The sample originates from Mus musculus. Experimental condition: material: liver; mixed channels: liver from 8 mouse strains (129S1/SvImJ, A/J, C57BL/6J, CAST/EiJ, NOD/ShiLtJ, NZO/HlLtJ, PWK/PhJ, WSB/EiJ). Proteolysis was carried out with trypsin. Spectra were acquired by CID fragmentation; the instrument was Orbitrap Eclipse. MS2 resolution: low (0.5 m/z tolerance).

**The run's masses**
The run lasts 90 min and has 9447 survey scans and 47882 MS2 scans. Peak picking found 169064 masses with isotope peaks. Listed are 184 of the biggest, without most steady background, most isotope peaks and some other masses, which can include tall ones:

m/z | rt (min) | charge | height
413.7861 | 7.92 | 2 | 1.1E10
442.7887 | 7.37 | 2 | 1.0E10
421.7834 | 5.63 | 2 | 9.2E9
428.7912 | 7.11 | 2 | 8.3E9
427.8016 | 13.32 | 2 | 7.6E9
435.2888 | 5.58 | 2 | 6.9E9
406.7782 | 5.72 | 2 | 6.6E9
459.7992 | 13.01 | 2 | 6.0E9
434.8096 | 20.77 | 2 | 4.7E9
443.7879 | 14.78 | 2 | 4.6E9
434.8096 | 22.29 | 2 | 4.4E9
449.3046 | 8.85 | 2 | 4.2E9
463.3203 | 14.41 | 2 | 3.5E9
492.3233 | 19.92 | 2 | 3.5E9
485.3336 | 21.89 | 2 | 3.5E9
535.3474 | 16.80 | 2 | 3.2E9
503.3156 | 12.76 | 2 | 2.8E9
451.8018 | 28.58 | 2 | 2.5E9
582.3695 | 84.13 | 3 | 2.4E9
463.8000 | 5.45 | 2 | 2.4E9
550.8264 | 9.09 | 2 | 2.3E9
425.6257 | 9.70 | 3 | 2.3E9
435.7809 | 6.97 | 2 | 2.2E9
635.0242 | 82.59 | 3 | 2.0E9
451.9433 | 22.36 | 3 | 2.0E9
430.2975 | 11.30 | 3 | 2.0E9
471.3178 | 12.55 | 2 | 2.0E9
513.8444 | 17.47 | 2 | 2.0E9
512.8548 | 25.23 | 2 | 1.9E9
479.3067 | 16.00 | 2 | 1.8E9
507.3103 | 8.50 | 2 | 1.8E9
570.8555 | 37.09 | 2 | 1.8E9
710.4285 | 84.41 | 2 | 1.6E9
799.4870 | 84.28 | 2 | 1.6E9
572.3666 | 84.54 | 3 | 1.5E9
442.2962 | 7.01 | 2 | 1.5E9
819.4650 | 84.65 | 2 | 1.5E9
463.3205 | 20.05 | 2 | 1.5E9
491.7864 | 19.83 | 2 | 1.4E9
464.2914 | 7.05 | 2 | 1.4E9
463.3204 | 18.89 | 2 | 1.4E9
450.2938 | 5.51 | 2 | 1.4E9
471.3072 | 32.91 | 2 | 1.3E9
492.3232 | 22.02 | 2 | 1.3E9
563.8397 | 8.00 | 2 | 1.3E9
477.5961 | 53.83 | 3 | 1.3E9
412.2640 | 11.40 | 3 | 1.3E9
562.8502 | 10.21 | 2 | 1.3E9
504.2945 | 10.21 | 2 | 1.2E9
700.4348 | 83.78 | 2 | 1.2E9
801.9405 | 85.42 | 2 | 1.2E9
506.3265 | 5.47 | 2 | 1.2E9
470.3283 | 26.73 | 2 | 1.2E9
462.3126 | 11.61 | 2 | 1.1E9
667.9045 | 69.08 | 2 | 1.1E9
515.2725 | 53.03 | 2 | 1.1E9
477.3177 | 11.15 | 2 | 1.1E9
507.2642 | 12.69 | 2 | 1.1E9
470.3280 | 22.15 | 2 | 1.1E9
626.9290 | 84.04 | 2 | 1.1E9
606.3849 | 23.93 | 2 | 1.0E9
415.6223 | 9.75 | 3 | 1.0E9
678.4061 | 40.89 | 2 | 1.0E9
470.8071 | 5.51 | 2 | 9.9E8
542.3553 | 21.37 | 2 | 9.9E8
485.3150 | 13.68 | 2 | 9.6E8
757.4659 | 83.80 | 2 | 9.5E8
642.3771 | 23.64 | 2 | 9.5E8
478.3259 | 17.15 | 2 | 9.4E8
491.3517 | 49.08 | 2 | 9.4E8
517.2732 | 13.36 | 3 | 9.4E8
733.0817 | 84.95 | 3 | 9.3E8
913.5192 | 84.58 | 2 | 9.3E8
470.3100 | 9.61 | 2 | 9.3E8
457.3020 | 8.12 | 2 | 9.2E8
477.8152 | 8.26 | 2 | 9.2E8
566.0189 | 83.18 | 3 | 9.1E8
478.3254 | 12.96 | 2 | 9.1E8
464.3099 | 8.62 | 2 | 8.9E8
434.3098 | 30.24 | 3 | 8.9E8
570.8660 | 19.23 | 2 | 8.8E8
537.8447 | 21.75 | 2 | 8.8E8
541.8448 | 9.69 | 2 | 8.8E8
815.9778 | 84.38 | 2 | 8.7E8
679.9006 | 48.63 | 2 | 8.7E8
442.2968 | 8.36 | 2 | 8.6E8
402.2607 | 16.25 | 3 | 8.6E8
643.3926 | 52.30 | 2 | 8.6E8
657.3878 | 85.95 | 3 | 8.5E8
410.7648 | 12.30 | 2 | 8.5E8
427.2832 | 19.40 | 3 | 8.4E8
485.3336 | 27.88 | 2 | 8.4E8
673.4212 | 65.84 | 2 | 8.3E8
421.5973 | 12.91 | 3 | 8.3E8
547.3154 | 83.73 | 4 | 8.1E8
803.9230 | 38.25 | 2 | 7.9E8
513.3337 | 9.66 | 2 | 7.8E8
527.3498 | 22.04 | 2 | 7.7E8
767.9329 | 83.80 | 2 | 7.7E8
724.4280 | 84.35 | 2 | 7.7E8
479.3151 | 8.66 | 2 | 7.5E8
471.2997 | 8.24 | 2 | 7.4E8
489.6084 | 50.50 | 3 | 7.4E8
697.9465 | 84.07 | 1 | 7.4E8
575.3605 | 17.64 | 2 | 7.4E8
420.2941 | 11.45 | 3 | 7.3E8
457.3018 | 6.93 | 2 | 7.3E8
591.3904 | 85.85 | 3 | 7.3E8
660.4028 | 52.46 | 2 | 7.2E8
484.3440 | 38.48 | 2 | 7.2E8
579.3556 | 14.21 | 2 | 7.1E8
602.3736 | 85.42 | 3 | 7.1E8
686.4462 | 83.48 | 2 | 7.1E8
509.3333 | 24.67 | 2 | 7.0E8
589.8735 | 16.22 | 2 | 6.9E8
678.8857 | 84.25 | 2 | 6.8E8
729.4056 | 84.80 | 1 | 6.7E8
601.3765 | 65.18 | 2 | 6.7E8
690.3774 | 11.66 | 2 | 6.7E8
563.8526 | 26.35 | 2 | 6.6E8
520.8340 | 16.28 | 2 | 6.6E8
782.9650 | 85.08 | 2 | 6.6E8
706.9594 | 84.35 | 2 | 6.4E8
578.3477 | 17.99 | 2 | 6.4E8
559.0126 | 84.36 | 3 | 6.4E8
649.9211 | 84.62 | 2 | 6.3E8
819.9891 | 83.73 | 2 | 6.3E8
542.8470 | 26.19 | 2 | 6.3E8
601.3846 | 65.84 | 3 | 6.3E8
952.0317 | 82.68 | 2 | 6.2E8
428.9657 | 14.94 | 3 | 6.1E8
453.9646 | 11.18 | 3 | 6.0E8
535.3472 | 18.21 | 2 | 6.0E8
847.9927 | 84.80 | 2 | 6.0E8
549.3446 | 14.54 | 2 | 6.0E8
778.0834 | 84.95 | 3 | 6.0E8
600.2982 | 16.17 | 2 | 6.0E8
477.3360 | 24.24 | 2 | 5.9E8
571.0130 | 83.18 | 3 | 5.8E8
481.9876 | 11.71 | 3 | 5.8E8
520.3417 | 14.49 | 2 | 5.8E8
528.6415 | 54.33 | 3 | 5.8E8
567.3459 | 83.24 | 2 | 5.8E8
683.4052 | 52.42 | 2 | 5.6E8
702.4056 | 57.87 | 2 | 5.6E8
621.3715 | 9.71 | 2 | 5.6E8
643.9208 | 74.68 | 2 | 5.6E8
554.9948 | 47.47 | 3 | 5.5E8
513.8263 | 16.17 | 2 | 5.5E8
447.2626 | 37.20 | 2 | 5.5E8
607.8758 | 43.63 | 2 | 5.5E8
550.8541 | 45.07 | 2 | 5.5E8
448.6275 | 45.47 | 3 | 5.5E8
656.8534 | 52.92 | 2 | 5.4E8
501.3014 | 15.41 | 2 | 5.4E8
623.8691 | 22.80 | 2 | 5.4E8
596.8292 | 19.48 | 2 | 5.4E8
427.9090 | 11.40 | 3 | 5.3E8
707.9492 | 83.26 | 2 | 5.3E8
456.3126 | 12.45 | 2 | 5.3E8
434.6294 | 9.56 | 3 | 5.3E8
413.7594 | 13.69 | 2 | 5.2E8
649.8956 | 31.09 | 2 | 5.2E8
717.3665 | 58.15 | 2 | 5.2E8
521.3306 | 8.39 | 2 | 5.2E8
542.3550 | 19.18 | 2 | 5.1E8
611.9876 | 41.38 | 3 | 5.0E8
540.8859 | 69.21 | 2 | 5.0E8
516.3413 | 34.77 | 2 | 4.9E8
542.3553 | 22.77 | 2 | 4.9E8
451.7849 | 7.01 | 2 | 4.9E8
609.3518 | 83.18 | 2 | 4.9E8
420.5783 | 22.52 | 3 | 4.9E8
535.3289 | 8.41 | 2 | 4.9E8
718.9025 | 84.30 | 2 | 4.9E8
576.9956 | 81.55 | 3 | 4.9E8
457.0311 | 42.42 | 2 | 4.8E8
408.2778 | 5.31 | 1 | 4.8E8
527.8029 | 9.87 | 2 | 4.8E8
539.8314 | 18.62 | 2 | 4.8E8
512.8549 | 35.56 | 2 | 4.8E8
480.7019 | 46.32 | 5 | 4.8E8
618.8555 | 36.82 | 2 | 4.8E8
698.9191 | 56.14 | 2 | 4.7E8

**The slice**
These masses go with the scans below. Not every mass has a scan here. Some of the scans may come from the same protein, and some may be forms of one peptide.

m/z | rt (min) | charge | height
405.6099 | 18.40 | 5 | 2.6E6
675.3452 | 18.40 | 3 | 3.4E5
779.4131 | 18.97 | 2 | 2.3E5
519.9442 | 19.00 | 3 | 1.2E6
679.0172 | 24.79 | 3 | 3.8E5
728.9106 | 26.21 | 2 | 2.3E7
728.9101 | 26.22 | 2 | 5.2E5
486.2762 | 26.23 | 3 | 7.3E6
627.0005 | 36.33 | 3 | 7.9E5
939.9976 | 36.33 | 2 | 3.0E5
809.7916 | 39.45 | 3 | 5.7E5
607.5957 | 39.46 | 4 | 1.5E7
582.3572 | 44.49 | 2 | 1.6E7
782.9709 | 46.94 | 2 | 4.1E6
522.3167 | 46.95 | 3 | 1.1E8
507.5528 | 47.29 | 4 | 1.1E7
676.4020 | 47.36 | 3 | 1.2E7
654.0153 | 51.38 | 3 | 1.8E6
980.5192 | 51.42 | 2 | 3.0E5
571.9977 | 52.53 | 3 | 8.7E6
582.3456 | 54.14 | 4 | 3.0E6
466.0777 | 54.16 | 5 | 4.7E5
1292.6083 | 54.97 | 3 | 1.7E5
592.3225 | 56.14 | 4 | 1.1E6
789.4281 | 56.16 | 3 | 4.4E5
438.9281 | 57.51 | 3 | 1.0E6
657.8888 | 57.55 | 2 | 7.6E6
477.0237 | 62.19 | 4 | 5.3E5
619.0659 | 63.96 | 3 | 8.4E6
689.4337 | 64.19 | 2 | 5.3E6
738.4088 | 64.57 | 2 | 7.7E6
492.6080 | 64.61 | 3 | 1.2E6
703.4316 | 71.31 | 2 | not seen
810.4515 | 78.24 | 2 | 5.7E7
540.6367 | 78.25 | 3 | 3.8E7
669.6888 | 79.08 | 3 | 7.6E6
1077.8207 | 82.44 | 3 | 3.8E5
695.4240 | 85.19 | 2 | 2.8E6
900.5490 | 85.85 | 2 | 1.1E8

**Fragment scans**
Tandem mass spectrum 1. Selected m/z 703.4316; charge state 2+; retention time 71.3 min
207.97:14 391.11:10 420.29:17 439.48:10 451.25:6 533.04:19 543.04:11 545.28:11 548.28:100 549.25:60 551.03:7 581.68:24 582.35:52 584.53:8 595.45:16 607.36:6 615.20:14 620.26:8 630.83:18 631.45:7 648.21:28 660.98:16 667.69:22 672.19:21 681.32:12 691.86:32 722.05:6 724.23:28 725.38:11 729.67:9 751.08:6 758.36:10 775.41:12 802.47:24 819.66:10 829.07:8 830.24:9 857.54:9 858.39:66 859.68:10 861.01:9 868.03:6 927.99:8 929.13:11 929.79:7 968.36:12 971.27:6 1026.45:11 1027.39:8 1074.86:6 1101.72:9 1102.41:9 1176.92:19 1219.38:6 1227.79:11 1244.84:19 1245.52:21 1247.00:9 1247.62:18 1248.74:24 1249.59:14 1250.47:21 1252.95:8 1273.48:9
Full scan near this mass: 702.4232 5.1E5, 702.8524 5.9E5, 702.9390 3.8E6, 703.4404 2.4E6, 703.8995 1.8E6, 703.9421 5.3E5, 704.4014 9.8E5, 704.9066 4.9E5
Assignment: (+304.21)-DT(+27.99)VPIPK(+304.21) - very likely, 90%
Protein: Phosphoenolpyruvate carboxykinase, cytosolic [GTP] (Pck1, Q9Z2V4)
Ion assignments: 420.29 (b1); 451.25 (y1); 548.28 (y2); 620.26 (a3); 648.21 (b3); 758.36 (y4); 857.54 (y5); 858.39 (b5)

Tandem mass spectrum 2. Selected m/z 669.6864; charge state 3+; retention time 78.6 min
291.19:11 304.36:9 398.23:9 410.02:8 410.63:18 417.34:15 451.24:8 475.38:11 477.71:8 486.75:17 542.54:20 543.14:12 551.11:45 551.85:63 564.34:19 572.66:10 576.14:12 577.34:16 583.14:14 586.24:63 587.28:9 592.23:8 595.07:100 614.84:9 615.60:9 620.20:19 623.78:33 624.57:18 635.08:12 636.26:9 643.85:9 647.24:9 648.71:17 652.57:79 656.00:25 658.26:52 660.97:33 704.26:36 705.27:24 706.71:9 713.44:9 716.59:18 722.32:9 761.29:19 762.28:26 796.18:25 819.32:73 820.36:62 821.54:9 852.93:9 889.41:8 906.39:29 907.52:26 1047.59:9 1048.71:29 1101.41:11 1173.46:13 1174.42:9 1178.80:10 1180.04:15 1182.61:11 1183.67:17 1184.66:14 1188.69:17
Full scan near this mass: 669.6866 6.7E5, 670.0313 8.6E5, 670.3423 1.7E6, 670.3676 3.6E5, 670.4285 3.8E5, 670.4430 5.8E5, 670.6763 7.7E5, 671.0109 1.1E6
Assignment: (+304.21)-GITQGPNESPSAFLER - near certain, 99%
Protein: Gag-Pol polyprotein (gag-pro-pol, G4V4Z1)
Ion assignments: 417.34 (y3); 475.38 (b2); 551.11 (b8++); 564.34 (y4); 576.14 (b3); 595.07 (b9++); 623.78 (y11++); 635.08 (y5); 652.57 (y12++); 704.26 (b4); 713.44 (b12-H2O++); 716.59 (y13++); 722.32 (y6); 761.29 (b5); 796.18 (b13++); 819.32 (y7); 889.41 (y8-NH3); 906.39 (y8); 1101.41 (b8); 1188.69 (b9)

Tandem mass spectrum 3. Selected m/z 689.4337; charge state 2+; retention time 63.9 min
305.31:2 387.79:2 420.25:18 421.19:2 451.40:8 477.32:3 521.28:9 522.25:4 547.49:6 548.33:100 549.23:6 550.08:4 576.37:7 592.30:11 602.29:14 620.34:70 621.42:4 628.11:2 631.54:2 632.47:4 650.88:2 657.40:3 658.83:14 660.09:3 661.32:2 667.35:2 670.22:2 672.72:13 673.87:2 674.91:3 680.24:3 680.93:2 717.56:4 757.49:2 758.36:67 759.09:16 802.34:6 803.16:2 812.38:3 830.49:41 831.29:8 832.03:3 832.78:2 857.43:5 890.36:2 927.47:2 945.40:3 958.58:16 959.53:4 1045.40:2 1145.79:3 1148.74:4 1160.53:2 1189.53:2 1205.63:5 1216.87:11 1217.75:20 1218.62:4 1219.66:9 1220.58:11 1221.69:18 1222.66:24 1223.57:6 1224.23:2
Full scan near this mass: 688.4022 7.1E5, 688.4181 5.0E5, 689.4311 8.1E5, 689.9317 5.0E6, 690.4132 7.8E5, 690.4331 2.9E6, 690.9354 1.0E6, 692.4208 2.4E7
Relative to scan 1, this peptide measures about 28.00 Da lighter. Shared peaks include scan 1's b1, y1, y2 and y4. Moved by the same mass: that scan's b3 to 620.34, b5 to 830.49.
Assignment: (+304.21)-DTVPIPK(+304.21) - near certain, 99%
Protein: Phosphoenolpyruvate carboxykinase, cytosolic [GTP] (Pck1, Q9Z2V4)
Ion assignments: 420.25 (b1); 421.19 (b1 13C); 451.40 (y1); 521.28 (b2); 548.33 (y2); 549.23 (y2 13C); 592.30 (a3); 602.29 (b3-H2O); 620.34 (b3); 621.42 (b3 13C); 758.36 (y4); 812.38 (b5-H2O); 830.49 (b5); 831.29 (b5 13C); 958.58 (y6); 959.53 (y6 13C)

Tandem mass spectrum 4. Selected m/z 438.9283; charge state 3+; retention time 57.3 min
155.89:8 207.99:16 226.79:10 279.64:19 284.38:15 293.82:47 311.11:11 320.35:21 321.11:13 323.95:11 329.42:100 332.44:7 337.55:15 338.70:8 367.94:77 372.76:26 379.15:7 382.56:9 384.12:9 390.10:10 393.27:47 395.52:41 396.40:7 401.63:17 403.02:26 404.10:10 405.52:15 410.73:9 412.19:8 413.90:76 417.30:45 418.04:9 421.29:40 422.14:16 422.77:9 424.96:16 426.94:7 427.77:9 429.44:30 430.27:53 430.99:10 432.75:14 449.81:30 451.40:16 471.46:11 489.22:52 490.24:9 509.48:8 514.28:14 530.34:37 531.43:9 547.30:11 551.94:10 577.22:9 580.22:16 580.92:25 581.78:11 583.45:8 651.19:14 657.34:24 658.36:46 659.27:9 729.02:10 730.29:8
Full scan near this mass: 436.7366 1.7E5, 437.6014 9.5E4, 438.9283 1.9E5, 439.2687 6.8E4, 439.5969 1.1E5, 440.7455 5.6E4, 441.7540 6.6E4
Assignment: (+304.21)-PSPAQLELR - near certain, 99%
Protein: Pyridoxal kinase (Pdxk, Q8K183)
Ion assignments: 329.42 (b4++); 393.27 (b5++); 413.90 (y7++); 417.30 (y3); 449.81 (b6++); 489.22 (b2); 490.24 (b2 13C); 514.28 (b7++); 530.34 (y4); 531.43 (y4 13C); 657.34 (b4); 658.36 (y5); 659.27 (y5 13C)

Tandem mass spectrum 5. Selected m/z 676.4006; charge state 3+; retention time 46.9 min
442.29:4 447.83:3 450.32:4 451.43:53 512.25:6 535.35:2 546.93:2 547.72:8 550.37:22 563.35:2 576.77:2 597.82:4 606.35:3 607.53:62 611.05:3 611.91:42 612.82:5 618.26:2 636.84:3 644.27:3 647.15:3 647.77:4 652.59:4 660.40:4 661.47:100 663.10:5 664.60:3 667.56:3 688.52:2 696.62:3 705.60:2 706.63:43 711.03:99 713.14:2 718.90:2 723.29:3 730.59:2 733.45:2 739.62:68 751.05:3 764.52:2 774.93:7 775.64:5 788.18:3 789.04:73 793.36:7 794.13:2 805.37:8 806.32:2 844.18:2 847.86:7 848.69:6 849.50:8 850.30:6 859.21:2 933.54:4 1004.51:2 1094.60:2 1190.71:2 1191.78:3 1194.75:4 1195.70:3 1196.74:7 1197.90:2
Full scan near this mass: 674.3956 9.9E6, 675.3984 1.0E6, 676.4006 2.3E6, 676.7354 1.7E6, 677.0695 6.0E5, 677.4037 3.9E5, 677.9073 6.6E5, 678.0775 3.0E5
Assignment: (+304.21)-HPQVQEAQVVGVK(+304.21) - near certain, 99%
Protein: Medium-chain acyl-CoA ligase ACSF2, mitochondrial (Acsf2, Q8VCW8)
Ion assignments: 442.29 (b1); 451.43 (y1); 547.72 (b7++); 550.37 (y2); 607.53 (y3); 611.91 (b8++); 661.47 (b9++); 667.56 (b3); 706.63 (y4); 711.03 (b10++); 739.62 (b11++); 789.04 (b12++); 933.54 (y6); 1094.60 (b7)

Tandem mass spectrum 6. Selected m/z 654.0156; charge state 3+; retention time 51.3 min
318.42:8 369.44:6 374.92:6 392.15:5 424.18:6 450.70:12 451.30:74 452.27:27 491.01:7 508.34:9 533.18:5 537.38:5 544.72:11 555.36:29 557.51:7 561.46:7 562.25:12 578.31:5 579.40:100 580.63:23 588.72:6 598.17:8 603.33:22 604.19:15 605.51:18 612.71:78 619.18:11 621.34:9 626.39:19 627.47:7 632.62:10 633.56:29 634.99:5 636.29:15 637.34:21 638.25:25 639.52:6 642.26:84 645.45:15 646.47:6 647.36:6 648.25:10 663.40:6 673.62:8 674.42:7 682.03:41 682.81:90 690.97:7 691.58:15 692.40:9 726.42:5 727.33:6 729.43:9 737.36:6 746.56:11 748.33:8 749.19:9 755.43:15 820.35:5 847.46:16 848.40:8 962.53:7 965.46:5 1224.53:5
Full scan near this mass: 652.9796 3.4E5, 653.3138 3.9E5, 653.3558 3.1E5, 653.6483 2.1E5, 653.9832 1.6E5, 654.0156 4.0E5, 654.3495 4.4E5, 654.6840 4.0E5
Assignment: (+304.21)-SDGALVDCGTSAQK(+304.21) - near certain, 99%
Protein: Sepiapterin reductase (Spr, Q64105)
Ion assignments: 369.44 (y4++); 392.15 (b1); 451.30 (y1); 452.27 (y1 13C); 533.18 (b8++); 557.51 (y8++); 562.25 (y2-NH3 or b9++); 579.40 (y2); 603.33 (b10-H2O++); 612.71 (b10++); 648.25 (precursor-H2O+++); 663.40 (y10++); 691.58 (b12++); 727.33 (y12++); 737.36 (y4); 746.56 (b13-H2O++); 748.33 (b5); 755.43 (b13++); 847.46 (b6); 848.40 (b6 13C); 962.53 (b7)

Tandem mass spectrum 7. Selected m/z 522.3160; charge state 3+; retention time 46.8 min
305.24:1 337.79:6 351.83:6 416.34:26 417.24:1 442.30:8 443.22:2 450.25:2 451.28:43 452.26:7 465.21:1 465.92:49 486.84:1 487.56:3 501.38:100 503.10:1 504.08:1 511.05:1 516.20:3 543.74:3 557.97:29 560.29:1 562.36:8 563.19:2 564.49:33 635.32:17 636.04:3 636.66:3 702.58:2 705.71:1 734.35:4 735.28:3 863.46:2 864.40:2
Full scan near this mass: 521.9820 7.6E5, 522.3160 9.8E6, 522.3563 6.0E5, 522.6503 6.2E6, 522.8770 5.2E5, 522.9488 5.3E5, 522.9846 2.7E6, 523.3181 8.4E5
Assignment: (+304.21)-HPYEVAIK(+304.21) - near certain, 99%
Protein: Peroxisomal bifunctional enzyme (Ehhadh, Q9DBM2)
Ion assignments: 351.83 (b3++); 416.34 (b4++); 442.30 (b1); 443.22 (b1 13C); 451.28 (y1); 452.26 (y1 13C); 465.92 (b5++); 501.38 (b6++); 557.97 (b7++); 562.36 (y7++); 564.49 (y2); 635.32 (y3); 734.35 (y4); 735.28 (y4 13C); 863.46 (y5); 864.40 (y5 13C)

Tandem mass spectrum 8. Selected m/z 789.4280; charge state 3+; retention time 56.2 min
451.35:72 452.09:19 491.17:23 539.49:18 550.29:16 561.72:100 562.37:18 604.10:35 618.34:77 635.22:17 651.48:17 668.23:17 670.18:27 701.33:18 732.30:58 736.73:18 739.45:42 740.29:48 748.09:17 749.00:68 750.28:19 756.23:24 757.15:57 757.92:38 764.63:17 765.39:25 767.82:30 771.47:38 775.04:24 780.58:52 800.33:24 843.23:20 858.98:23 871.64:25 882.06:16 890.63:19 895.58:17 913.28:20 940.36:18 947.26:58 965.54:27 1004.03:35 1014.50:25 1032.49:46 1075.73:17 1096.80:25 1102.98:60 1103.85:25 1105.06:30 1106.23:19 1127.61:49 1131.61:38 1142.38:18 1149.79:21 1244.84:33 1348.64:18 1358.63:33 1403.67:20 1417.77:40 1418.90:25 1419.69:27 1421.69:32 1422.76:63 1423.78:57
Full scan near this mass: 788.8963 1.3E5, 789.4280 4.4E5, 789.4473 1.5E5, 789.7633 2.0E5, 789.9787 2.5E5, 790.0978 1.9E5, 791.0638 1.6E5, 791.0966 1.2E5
Assignment: (+304.21)-GATLSHHNIVNNSMLIGQR - near certain, 99%
Protein: Medium-chain acyl-CoA ligase ACSF2, mitochondrial (Acsf2, Q8VCW8)
Ion assignments: 561.72 (b8++); 618.34 (b9++); 668.23 (b10++); 871.64 (b6); 882.06 (b14-H2O++); 947.26 (b15++); 1004.03 (b16++); 1032.49 (y9 or b17++); 1096.80 (b18++); 1131.61 (y10); 1244.84 (y11); 1358.63 (y12)

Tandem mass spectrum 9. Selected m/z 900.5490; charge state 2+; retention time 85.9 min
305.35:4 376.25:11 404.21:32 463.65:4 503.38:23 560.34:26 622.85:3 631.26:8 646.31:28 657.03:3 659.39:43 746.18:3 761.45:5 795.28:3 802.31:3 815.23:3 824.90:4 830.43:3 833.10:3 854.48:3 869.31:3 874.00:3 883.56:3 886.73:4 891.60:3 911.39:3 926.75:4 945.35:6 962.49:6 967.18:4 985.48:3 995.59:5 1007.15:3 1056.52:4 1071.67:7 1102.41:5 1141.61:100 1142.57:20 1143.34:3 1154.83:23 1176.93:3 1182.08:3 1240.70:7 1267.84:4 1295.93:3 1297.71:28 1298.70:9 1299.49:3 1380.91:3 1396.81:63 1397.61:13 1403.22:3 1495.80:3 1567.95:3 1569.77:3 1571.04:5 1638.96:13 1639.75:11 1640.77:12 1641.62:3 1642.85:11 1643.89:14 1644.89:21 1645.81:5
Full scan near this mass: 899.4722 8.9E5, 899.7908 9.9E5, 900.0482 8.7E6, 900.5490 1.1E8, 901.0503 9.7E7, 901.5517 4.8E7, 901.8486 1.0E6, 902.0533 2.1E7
Assignment: (+304.21)-VVGVPVALDLITSGR - near certain, 99%
Protein: Peroxisomal bifunctional enzyme (Ehhadh, Q9DBM2)
Ion assignments: 376.25 (a1); 404.21 (b1); 503.38 (b2); 560.34 (b3); 646.31 (y6); 659.39 (b4); 761.45 (y7); 891.60 (precursor-H2O++); 1141.61 (y11); 1142.57 (y11 13C); 1154.83 (b9); 1240.70 (y12); 1267.84 (b10); 1297.71 (y13); 1298.70 (y13 13C); 1380.91 (b11); 1396.81 (y14)

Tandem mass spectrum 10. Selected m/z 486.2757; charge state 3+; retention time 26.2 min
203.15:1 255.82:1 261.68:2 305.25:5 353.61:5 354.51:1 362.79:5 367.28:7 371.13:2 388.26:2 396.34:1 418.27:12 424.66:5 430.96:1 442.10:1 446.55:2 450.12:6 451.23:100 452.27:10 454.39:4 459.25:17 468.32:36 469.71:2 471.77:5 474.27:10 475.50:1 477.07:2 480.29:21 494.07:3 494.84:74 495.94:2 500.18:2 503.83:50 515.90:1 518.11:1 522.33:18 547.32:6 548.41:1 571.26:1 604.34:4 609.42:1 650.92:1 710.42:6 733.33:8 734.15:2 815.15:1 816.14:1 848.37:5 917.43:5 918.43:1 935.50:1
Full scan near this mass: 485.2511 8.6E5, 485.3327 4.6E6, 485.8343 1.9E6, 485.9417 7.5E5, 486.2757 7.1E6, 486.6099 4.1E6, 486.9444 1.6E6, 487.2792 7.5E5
Assignment: (+304.21)-IEGEDSAK(+304.21) - near certain, 99%
Protein: Phosphoenolpyruvate carboxykinase, cytosolic [GTP] (Pck1, Q9Z2V4)
Ion assignments: 261.68 (y2++); 305.25 (y3++); 362.79 (y4++); 367.28 (b4++); 418.27 (b1); 424.66 (b5++); 451.23 (y1); 452.27 (y1 13C); 459.25 (b6-H2O++); 468.32 (b6++); 480.29 (precursor-H2O+++); 494.84 (b7-H2O++); 503.83 (b7++); 522.33 (y2); 547.32 (b2); 548.41 (b2 13C); 604.34 (b3); 733.33 (b4); 734.15 (b4 13C); 848.37 (b5); 917.43 (b6-H2O); 918.43 (b6-H2O 13C)

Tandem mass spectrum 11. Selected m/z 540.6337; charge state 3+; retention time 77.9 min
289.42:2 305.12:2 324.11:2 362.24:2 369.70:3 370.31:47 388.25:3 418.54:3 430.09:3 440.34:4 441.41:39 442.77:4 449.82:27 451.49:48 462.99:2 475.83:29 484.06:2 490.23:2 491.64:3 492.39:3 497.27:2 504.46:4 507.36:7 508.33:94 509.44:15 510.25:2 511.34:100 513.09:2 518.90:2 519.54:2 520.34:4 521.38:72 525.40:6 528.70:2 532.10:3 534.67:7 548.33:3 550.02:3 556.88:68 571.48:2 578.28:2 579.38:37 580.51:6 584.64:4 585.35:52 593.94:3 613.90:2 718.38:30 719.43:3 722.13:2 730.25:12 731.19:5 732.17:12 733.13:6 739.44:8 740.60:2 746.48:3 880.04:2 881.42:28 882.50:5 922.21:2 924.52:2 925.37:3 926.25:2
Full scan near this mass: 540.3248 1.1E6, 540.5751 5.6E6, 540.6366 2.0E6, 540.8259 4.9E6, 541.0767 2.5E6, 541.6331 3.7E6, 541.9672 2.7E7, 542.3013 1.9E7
Assignment: (+304.21)-GWGLYC(+57.02)AGK(+304.21) - near certain, 99%
Protein: Sepiapterin reductase (Spr, Q64105)
Ion assignments: 362.24 (b1); 370.31 (y4++); 441.41 (b5++); 451.49 (y1 or y5++); 508.33 (y2); 509.44 (y2 13C); 520.34 (a2); 521.38 (b6++); 548.33 (b2); 556.88 (b7++); 579.38 (y3); 580.51 (y3 13C); 585.35 (b8++); 718.38 (b4); 719.43 (b4 13C); 739.44 (y4); 740.60 (y4 13C); 881.42 (b5); 882.50 (b5 13C)

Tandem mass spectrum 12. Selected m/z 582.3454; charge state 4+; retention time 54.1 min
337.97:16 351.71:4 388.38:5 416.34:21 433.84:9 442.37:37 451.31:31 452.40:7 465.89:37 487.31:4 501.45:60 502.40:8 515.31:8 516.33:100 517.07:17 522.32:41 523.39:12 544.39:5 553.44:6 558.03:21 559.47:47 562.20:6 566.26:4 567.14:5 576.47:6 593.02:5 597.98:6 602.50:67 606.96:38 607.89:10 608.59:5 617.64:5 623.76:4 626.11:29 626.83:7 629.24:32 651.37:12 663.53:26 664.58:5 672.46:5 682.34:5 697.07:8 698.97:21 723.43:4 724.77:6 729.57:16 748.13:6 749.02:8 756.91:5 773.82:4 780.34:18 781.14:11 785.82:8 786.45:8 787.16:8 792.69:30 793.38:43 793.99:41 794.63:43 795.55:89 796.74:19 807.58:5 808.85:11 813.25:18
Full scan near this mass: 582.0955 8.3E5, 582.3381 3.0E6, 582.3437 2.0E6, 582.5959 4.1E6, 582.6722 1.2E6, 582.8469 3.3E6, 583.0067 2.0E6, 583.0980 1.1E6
Relative to scan 7, this peptide measures about 761.43 Da heavier. Shared peaks include scan 7's b1, b4++, b5++, b6++, b7++ and y1.
Assignment: (+304.21)-HPYEVAIK(+304.21)EEAK(+304.21) - near certain, 99%
Protein: Peroxisomal bifunctional enzyme (Ehhadh, Q9DBM2)
Ion assignments: 416.34 (b4++); 442.37 (b1); 451.31 (y1); 452.40 (y1 13C); 465.89 (b5++); 501.45 (b6++); 522.32 (y2); 523.39 (y2 13C); 558.03 (b7++); 559.47 (b9+++); 602.50 (b10+++); 606.96 (y5++); 626.11 (b11+++); 629.24 (y11+++); 651.37 (y3); 663.53 (y6++); 698.97 (y7++); 780.34 (y4); 813.25 (y9++)

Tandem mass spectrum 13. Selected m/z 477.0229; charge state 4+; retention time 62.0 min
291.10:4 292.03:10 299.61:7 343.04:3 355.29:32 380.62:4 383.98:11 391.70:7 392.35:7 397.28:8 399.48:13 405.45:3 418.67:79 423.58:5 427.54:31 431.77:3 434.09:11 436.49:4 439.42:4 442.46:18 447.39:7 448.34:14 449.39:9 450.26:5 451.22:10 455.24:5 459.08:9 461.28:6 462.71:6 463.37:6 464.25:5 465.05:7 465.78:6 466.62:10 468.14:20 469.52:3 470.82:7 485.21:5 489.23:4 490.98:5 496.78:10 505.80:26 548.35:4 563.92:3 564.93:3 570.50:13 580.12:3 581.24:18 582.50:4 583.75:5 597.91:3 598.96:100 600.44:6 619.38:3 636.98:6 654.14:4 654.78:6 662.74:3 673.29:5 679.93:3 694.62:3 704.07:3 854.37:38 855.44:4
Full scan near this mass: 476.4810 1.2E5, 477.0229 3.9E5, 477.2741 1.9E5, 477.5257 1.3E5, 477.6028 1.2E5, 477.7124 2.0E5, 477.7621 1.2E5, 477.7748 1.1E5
Assignment: (+304.21)-IYQGEDLPHPK(+304.21) - near certain, 99%
Protein: Atlastin-3 (Atl3, Q91YH5)
Ion assignments: 355.29 (b3++); 442.46 (y9+++); 448.34 (y5++ or b5++); 451.22 (y1); 505.80 (y6++ or b6++); 548.35 (y2); 570.50 (y7++); 581.24 (b2); 598.96 (y8++)

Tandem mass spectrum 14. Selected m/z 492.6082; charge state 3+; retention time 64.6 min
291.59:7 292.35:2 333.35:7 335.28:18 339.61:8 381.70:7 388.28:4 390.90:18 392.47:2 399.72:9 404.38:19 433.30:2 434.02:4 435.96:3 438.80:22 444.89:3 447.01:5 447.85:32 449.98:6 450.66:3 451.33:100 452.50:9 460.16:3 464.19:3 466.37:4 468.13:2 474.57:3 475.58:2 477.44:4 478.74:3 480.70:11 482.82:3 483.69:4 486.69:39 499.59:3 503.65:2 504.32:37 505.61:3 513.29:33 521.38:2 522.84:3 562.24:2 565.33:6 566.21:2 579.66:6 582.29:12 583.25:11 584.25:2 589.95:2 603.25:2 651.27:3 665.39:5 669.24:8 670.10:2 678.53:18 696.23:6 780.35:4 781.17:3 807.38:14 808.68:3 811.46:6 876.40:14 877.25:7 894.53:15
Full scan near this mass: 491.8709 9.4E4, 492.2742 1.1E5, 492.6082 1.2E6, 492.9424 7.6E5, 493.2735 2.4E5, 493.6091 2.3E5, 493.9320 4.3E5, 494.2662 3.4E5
Assignment: (+304.21)-EMIESMK(+304.21) - near certain, 99%
Protein: NAD(P) transhydrogenase, mitochondrial (Nnt, Q61941)
Ion assignments: 335.28 (y3++); 390.90 (y4-H2O++); 399.72 (y4++); 404.38 (b4++); 438.80 (b5-H2O++); 447.85 (b5++); 451.33 (y1); 452.50 (y1 13C); 486.69 (precursor-H2O+++); 504.32 (b6-H2O++); 513.29 (b6++); 582.29 (y2); 669.24 (y3); 670.10 (y3 13C); 678.53 (b3); 807.38 (b4); 876.40 (b5-H2O); 877.25 (b5-H2O 13C); 894.53 (b5)

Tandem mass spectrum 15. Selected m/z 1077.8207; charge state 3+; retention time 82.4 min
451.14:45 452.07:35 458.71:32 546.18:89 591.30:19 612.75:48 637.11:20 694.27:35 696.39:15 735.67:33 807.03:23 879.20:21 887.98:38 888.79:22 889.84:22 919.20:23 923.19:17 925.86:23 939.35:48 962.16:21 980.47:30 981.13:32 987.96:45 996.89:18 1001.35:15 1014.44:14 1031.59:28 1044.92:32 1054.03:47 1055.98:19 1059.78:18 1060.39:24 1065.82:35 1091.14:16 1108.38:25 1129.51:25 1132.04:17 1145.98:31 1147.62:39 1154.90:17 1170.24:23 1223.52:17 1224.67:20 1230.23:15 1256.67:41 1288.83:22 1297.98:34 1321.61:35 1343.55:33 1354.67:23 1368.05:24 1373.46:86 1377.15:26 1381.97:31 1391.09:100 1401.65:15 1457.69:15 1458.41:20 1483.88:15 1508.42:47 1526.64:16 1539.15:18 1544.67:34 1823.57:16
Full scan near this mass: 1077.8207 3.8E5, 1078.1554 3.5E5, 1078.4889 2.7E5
Assignment: (+304.21)-YNLDEETSSGGSSDDFDQGDNGWK(+304.21) - near certain, 99%
Protein: Transmembrane 9 superfamily member 1 (Tm9sf1, Q9DBU0)
Ion assignments: 451.14 (y1); 637.11 (y2); 694.27 (y3); 887.98 (y13++); 939.35 (b5); 980.47 (y6); 1108.38 (y7); 1145.98 (b19-H2O++); 1154.90 (b19++); 1223.52 (y8); 1256.67 (b8); 1297.98 (b22++); 1343.55 (b9); 1391.09 (b23++); 1457.69 (b11); 1526.64 (b12-H2O); 1544.67 (b12)

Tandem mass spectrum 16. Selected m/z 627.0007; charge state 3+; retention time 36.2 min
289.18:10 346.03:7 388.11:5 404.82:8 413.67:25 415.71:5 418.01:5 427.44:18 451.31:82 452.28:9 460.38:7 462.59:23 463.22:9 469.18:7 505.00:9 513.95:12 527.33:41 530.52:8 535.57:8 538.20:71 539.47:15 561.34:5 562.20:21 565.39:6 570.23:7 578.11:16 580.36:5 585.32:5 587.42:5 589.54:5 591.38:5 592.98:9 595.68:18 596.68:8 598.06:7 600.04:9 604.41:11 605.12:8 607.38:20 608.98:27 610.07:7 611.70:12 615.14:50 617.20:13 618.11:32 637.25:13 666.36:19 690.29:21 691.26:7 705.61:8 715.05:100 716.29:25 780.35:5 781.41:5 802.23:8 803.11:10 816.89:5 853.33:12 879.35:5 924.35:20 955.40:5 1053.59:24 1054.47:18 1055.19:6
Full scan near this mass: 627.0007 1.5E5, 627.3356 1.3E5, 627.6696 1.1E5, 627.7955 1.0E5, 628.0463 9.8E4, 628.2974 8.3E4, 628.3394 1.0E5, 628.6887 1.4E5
Assignment: (+304.21)-SAVQYAEC(+57.02)QSK(+304.21) - near certain, 99%
Protein: Beta-mannosidase (Manba, Q8K2I4)
Ion assignments: 413.67 (y4++); 427.44 (b5++); 451.31 (y1); 452.28 (y1 13C); 462.59 (b6++); 463.22 (b2); 469.18 (y5-H2O++); 513.95 (y6++); 527.33 (b7++); 538.20 (y2); 562.20 (b3); 595.68 (y7++); 607.38 (b8++); 666.36 (y3); 690.29 (b4); 691.26 (b4 13C); 715.05 (b10++); 853.33 (b5); 924.35 (b6); 955.40 (y5); 1053.59 (b7); 1054.47 (b7 13C)

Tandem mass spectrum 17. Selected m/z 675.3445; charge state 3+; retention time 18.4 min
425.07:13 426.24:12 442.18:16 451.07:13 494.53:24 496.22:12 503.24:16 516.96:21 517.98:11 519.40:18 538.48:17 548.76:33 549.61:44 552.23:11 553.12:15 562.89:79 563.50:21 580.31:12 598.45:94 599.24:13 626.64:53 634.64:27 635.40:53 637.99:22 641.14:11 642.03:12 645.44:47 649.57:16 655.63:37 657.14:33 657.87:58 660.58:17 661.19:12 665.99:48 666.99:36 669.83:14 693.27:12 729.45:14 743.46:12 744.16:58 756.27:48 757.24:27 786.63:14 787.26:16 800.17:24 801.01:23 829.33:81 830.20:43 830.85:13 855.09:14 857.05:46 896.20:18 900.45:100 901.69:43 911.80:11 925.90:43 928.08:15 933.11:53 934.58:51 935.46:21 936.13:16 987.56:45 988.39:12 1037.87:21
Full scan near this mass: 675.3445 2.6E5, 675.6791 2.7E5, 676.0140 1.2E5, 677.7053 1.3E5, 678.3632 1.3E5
Assignment: (+304.21)-HQADAC(+57.02)HAYQIIHR - near certain, 99%
Protein: Legumain (Lgmn, O89017)
Ion assignments: 425.07 (y3); 442.18 (b1); 519.40 (y8++); 552.23 (b2-H2O); 562.89 (b7++); 598.45 (b8++); 634.64 (y10++); 641.14 (b3); 744.16 (b10++); 756.27 (b4); 757.24 (b4 13C); 829.33 (y6); 830.20 (y6 13C); 857.05 (b12++); 900.45 (y7); 925.90 (b13++); 987.56 (b6); 988.39 (b6 13C)

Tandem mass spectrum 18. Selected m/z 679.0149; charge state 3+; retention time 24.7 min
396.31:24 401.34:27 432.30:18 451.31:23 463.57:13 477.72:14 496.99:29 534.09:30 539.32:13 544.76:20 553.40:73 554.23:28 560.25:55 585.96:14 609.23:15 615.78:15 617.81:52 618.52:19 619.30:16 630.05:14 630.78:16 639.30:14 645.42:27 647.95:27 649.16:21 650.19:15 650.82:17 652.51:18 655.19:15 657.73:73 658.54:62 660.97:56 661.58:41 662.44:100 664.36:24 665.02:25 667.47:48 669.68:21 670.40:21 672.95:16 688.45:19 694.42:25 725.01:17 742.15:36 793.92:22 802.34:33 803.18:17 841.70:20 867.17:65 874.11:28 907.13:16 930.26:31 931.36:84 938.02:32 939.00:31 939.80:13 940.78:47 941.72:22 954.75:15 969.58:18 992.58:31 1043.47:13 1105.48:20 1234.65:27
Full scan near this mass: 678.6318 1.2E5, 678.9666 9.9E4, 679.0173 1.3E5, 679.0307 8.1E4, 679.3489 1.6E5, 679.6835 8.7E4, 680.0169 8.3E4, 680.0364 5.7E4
Assignment: (+304.21)-TQQTNDIELQQEQR - near certain, 99%
Protein: Beta-mannosidase (Manba, Q8K2I4)
Ion assignments: 401.34 (y6++); 432.30 (y3); 553.40 (b7++); 560.25 (y4); 617.81 (b8++); 645.42 (b3-NH3); 662.44 (b3); 670.40 (y5-H2O); 688.45 (y5); 802.34 (b11++); 867.17 (b12++); 930.26 (y7); 931.36 (b13++); 992.58 (b6); 1043.47 (y8); 1105.48 (b7); 1234.65 (b8)

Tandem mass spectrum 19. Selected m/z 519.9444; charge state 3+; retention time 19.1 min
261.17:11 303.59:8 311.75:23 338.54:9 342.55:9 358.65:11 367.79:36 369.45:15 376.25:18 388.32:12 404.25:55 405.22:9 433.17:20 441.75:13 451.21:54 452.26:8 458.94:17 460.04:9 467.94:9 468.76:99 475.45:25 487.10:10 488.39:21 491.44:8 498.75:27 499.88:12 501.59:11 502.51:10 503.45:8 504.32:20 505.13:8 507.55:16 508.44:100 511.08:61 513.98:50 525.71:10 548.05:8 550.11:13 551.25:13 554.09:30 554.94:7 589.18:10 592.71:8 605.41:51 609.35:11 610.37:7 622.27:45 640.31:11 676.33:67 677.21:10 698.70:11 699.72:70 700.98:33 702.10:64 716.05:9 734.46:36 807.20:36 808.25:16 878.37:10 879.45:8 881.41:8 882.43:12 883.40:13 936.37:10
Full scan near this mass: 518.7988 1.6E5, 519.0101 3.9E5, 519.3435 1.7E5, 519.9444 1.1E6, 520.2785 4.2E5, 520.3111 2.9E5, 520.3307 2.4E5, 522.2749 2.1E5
Assignment: (+304.21)-GAGDAMENGK(+304.21) - near certain, 99%
Protein: Atlastin-3 (Atl3, Q91YH5)
Ion assignments: 311.75 (y3++); 338.54 (b5++); 376.25 (y4++); 404.25 (b6++); 433.17 (b2 or y1-H2O); 441.75 (y5++); 451.21 (y1); 452.26 (y1 13C); 468.76 (b7++); 508.44 (y2); 513.98 (precursor-H2O+++); 525.71 (b8++ or y7-H2O++); 554.09 (b9++); 605.41 (b4); 622.27 (y3); 676.33 (b5); 677.21 (b5 13C); 807.20 (b6); 808.25 (b6 13C); 882.43 (y5); 936.37 (b7)

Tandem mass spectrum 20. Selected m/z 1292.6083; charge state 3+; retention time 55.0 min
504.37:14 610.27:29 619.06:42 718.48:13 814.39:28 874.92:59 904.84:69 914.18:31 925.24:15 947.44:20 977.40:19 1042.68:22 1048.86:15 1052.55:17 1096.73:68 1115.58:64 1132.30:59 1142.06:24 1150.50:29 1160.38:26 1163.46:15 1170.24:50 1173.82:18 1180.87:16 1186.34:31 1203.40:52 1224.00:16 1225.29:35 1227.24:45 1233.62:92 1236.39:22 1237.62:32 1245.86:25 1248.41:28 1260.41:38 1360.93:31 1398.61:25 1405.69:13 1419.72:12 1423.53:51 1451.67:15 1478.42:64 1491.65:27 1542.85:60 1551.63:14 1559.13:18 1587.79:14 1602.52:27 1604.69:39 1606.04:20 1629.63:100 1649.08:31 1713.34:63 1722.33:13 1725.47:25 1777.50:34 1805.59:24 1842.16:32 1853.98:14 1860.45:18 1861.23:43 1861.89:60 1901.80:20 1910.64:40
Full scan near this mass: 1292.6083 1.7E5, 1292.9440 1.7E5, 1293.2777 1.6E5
Assignment: (+304.21)-QADVADQQTTELPAENGETENQSPASEEEK(+304.21) + a sodium ion in place of a proton (+21.982 Da) (site open) - toss-up, 40%
Protein: Non-histone chromosomal protein HMG-14 (Hmgn1, P18608), if the peptide is right
Ion assignments: 504.37 (b2); 718.48 (b4); 1052.55 (y16++); 1163.46 (b19++); 1180.87 (y8); 1405.69 (y10-NH3); 1491.65 (b11); 1551.63 (y11); 1587.79 (b12-NH3); 1604.69 (b12); 1629.63 (y27++); 1649.08 (b28++); 1713.34 (b29++); 1722.33 (y29++); 1861.23 (y14); 1901.80 (b15)

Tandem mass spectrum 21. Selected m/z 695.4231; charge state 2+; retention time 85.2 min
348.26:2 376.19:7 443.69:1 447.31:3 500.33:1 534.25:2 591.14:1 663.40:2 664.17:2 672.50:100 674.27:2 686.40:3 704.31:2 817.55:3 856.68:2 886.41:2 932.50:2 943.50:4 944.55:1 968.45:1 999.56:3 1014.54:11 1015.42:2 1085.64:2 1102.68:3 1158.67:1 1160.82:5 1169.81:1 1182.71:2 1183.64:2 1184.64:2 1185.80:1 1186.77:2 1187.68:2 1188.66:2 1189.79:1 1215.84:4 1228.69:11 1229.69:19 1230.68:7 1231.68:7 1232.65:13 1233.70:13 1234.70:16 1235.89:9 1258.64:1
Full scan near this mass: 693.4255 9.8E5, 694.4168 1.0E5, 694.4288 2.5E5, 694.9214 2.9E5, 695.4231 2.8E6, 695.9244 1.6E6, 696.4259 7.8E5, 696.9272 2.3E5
Assignment: (+304.21)-AASGLLS(+27.99)IGLR - long shot, 35%
Protein: Medium-chain acyl-CoA ligase ACSF2, mitochondrial (Acsf2, Q8VCW8), if the peptide is right
Ion assignments: 348.26 (a1); 376.19 (b1); 447.31 (b2); 534.25 (b3); 817.55 (b6); 856.68 (y8); 943.50 (y9); 944.55 (y9 13C); 1014.54 (y10); 1015.42 (y10 13C); 1102.68 (b9); 1215.84 (b10)

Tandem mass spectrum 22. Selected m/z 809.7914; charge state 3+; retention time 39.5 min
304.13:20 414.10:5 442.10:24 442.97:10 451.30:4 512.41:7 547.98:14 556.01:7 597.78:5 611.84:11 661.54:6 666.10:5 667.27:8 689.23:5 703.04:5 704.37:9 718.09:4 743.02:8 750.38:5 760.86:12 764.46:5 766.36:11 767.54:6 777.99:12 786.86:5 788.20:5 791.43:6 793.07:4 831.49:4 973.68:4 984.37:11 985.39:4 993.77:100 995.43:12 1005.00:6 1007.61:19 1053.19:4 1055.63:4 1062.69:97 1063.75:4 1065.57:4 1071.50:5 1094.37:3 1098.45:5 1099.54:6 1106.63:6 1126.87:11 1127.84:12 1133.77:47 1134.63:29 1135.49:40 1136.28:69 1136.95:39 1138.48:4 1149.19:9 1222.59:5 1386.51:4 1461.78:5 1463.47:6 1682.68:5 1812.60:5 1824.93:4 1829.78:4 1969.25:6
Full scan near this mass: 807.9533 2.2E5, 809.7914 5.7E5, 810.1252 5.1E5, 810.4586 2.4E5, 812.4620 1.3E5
Relative to scan 5, the neutral mass is about 400.17 Da heavier. The peaks in common include that scan's b1, b7, b7++, b8++ and b9++. Shifted by that mass: that scan's y3 to 1007.61 (y6 here), y4 to 1106.63 (y7 here).
Assignment: (+304.21)-HPQVQEAQVVGVK(+304.21)DER - near certain, 99%
Protein: Medium-chain acyl-CoA ligase ACSF2, mitochondrial (Acsf2, Q8VCW8)
Ion assignments: 304.13 (y2); 414.10 (a1); 442.10 (b1); 442.97 (b1 13C); 512.41 (b6++); 547.98 (b7++); 611.84 (b8++); 661.54 (b9++); 667.27 (b3 or y9++); 766.36 (b4); 831.49 (y12++); 984.37 (y15-H2O++); 993.77 (y15++); 995.43 (a6); 1005.00 (b13++); 1007.61 (y6); 1062.69 (b14++); 1094.37 (b7); 1106.63 (y7); 1126.87 (b15++); 1222.59 (b8)

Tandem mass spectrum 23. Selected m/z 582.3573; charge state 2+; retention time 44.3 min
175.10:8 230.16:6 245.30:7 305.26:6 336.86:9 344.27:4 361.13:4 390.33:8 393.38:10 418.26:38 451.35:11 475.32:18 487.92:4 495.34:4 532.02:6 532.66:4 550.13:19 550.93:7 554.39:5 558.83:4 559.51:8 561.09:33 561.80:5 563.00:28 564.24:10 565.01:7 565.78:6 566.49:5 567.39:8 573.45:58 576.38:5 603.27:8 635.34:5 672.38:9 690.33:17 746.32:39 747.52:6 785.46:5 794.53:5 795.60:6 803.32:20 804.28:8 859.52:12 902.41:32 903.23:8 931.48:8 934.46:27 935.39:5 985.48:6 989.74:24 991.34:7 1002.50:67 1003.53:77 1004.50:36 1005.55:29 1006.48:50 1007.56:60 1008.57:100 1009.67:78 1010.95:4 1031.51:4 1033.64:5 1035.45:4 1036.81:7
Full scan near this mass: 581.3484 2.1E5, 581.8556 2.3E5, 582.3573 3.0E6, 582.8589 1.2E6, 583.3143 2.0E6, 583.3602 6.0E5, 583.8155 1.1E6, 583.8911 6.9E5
Assignment: (+304.21)-LGQSLVSR - near certain, 99%
Protein: Aspartate dehydrogenase domain-containing protein (Aspdh, Q9DCQ2)
Ion assignments: 175.10 (y1); 361.13 (y3); 390.33 (a1); 418.26 (b1); 475.32 (b2); 561.09 (y5); 573.45 (precursor-H2O++); 603.27 (b3); 672.38 (b4-H2O or y6-NH3); 690.33 (b4); 746.32 (y7); 785.46 (b5-H2O); 803.32 (b5); 804.28 (b5 13C); 902.41 (b6); 903.23 (b6 13C); 989.74 (b7)

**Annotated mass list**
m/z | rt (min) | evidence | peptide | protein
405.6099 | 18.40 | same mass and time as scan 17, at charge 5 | (+304.21)-HQADAC(+57.02)HAYQIIHR | Lgmn
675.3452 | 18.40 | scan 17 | (+304.21)-HQADAC(+57.02)HAYQIIHR | Lgmn
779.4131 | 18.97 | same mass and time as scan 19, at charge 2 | (+304.21)-GAGDAMENGK(+304.21) | Atl3
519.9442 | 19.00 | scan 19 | (+304.21)-GAGDAMENGK(+304.21) | Atl3
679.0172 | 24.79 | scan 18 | (+304.21)-TQQTNDIELQQEQR | Manba
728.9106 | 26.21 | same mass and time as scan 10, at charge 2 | (+304.21)-IEGEDSAK(+304.21) | Pck1
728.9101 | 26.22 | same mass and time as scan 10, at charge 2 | (+304.21)-IEGEDSAK(+304.21) | Pck1
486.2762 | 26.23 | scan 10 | (+304.21)-IEGEDSAK(+304.21) | Pck1
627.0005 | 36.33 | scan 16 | (+304.21)-SAVQYAEC(+57.02)QSK(+304.21) | Manba
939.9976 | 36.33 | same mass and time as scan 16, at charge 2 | (+304.21)-SAVQYAEC(+57.02)QSK(+304.21) | Manba
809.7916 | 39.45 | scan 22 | (+304.21)-HPQVQEAQVVGVK(+304.21)DER | Acsf2
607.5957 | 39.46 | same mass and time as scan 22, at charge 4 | (+304.21)-HPQVQEAQVVGVK(+304.21)DER | Acsf2
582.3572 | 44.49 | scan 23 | (+304.21)-LGQSLVSR | Aspdh
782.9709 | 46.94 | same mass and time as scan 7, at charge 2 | (+304.21)-HPYEVAIK(+304.21) | Ehhadh
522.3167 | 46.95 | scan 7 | (+304.21)-HPYEVAIK(+304.21) | Ehhadh
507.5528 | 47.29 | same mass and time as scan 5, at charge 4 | (+304.21)-HPQVQEAQVVGVK(+304.21) | Acsf2
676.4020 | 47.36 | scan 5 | (+304.21)-HPQVQEAQVVGVK(+304.21) | Acsf2
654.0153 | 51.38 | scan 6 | (+304.21)-SDGALVDCGTSAQK(+304.21) | Spr
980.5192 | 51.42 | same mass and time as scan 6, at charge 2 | (+304.21)-SDGALVDCGTSAQK(+304.21) | Spr
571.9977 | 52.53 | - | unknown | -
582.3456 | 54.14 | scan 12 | (+304.21)-HPYEVAIK(+304.21)EEAK(+304.21) | Ehhadh
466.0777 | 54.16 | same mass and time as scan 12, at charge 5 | (+304.21)-HPYEVAIK(+304.21)EEAK(+304.21) | Ehhadh
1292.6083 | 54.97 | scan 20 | (+304.21)-QADVADQQTTELPAENGETENQSPASEEEK(+304.21), carrying a sodium ion in place of a proton (+21.982 Da) at an undetermined site (only a guess) | Hmgn1, if the peptide is right
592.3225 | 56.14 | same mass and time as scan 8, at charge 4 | (+304.21)-GATLSHHNIVNNSMLIGQR | Acsf2
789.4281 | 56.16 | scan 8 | (+304.21)-GATLSHHNIVNNSMLIGQR | Acsf2
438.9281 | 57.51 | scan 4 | (+304.21)-PSPAQLELR | Pdxk
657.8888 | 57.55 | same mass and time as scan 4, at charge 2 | (+304.21)-PSPAQLELR | Pdxk
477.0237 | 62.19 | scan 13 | (+304.21)-IYQGEDLPHPK(+304.21) | Atl3
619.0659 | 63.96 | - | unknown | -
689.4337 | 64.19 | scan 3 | (+304.21)-DTVPIPK(+304.21) | Pck1
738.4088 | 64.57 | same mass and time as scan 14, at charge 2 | (+304.21)-EMIESMK(+304.21) | Nnt
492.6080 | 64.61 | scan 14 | (+304.21)-EMIESMK(+304.21) | Nnt
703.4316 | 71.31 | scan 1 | (+304.21)-DT(+27.99)VPIPK(+304.21) | Pck1
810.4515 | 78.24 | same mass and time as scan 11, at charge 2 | (+304.21)-GWGLYC(+57.02)AGK(+304.21) | Spr
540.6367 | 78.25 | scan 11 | (+304.21)-GWGLYC(+57.02)AGK(+304.21) | Spr
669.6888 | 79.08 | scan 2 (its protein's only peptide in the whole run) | (+304.21)-GITQGPNESPSAFLER | gag-pro-pol (rests on one peptide)
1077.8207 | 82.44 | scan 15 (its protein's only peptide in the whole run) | (+304.21)-YNLDEETSSGGSSDDFDQGDNGWK(+304.21) | Tm9sf1 (rests on one peptide)
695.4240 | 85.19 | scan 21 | (+304.21)-AASGLLS(+27.99)IGLR (only a guess) | Acsf2, if the peptide is right
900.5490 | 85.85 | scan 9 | (+304.21)-VVGVPVALDLITSGR | Ehhadh

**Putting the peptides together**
- Scans 1, 3 and 10: 2 peptides of Phosphoenolpyruvate carboxykinase, cytosolic [GTP] (Pck1, Q9Z2V4). These scans cover residues 101-107 and 544-551 of its 622 residues.
- Scans 5, 8 and 22: 3 peptides of Medium-chain acyl-CoA ligase ACSF2, mitochondrial (Acsf2, Q8VCW8). These scans cover residues 272-290 and 532-547 of its 615 residues. Scan 21 may belong here too.
- Scans 6 and 11: 2 peptides of Sepiapterin reductase (Spr, Q64105). These scans cover residues 167-175 and 228-241 of its 261 residues.
- Scans 7, 9 and 12: 3 peptides of Peroxisomal bifunctional enzyme (Ehhadh, Q9DBM2). These scans cover residues 140-154 and 241-252 of its 718 residues.
- Scans 13 and 19: 2 peptides of Atlastin-3 (Atl3, Q91YH5). These scans cover residues 14-23 and 331-341 of its 541 residues.
- Scans 16 and 18: 2 peptides of Beta-mannosidase (Manba, Q8K2I4). These scans cover residues 146-156 and 260-273 of its 879 residues.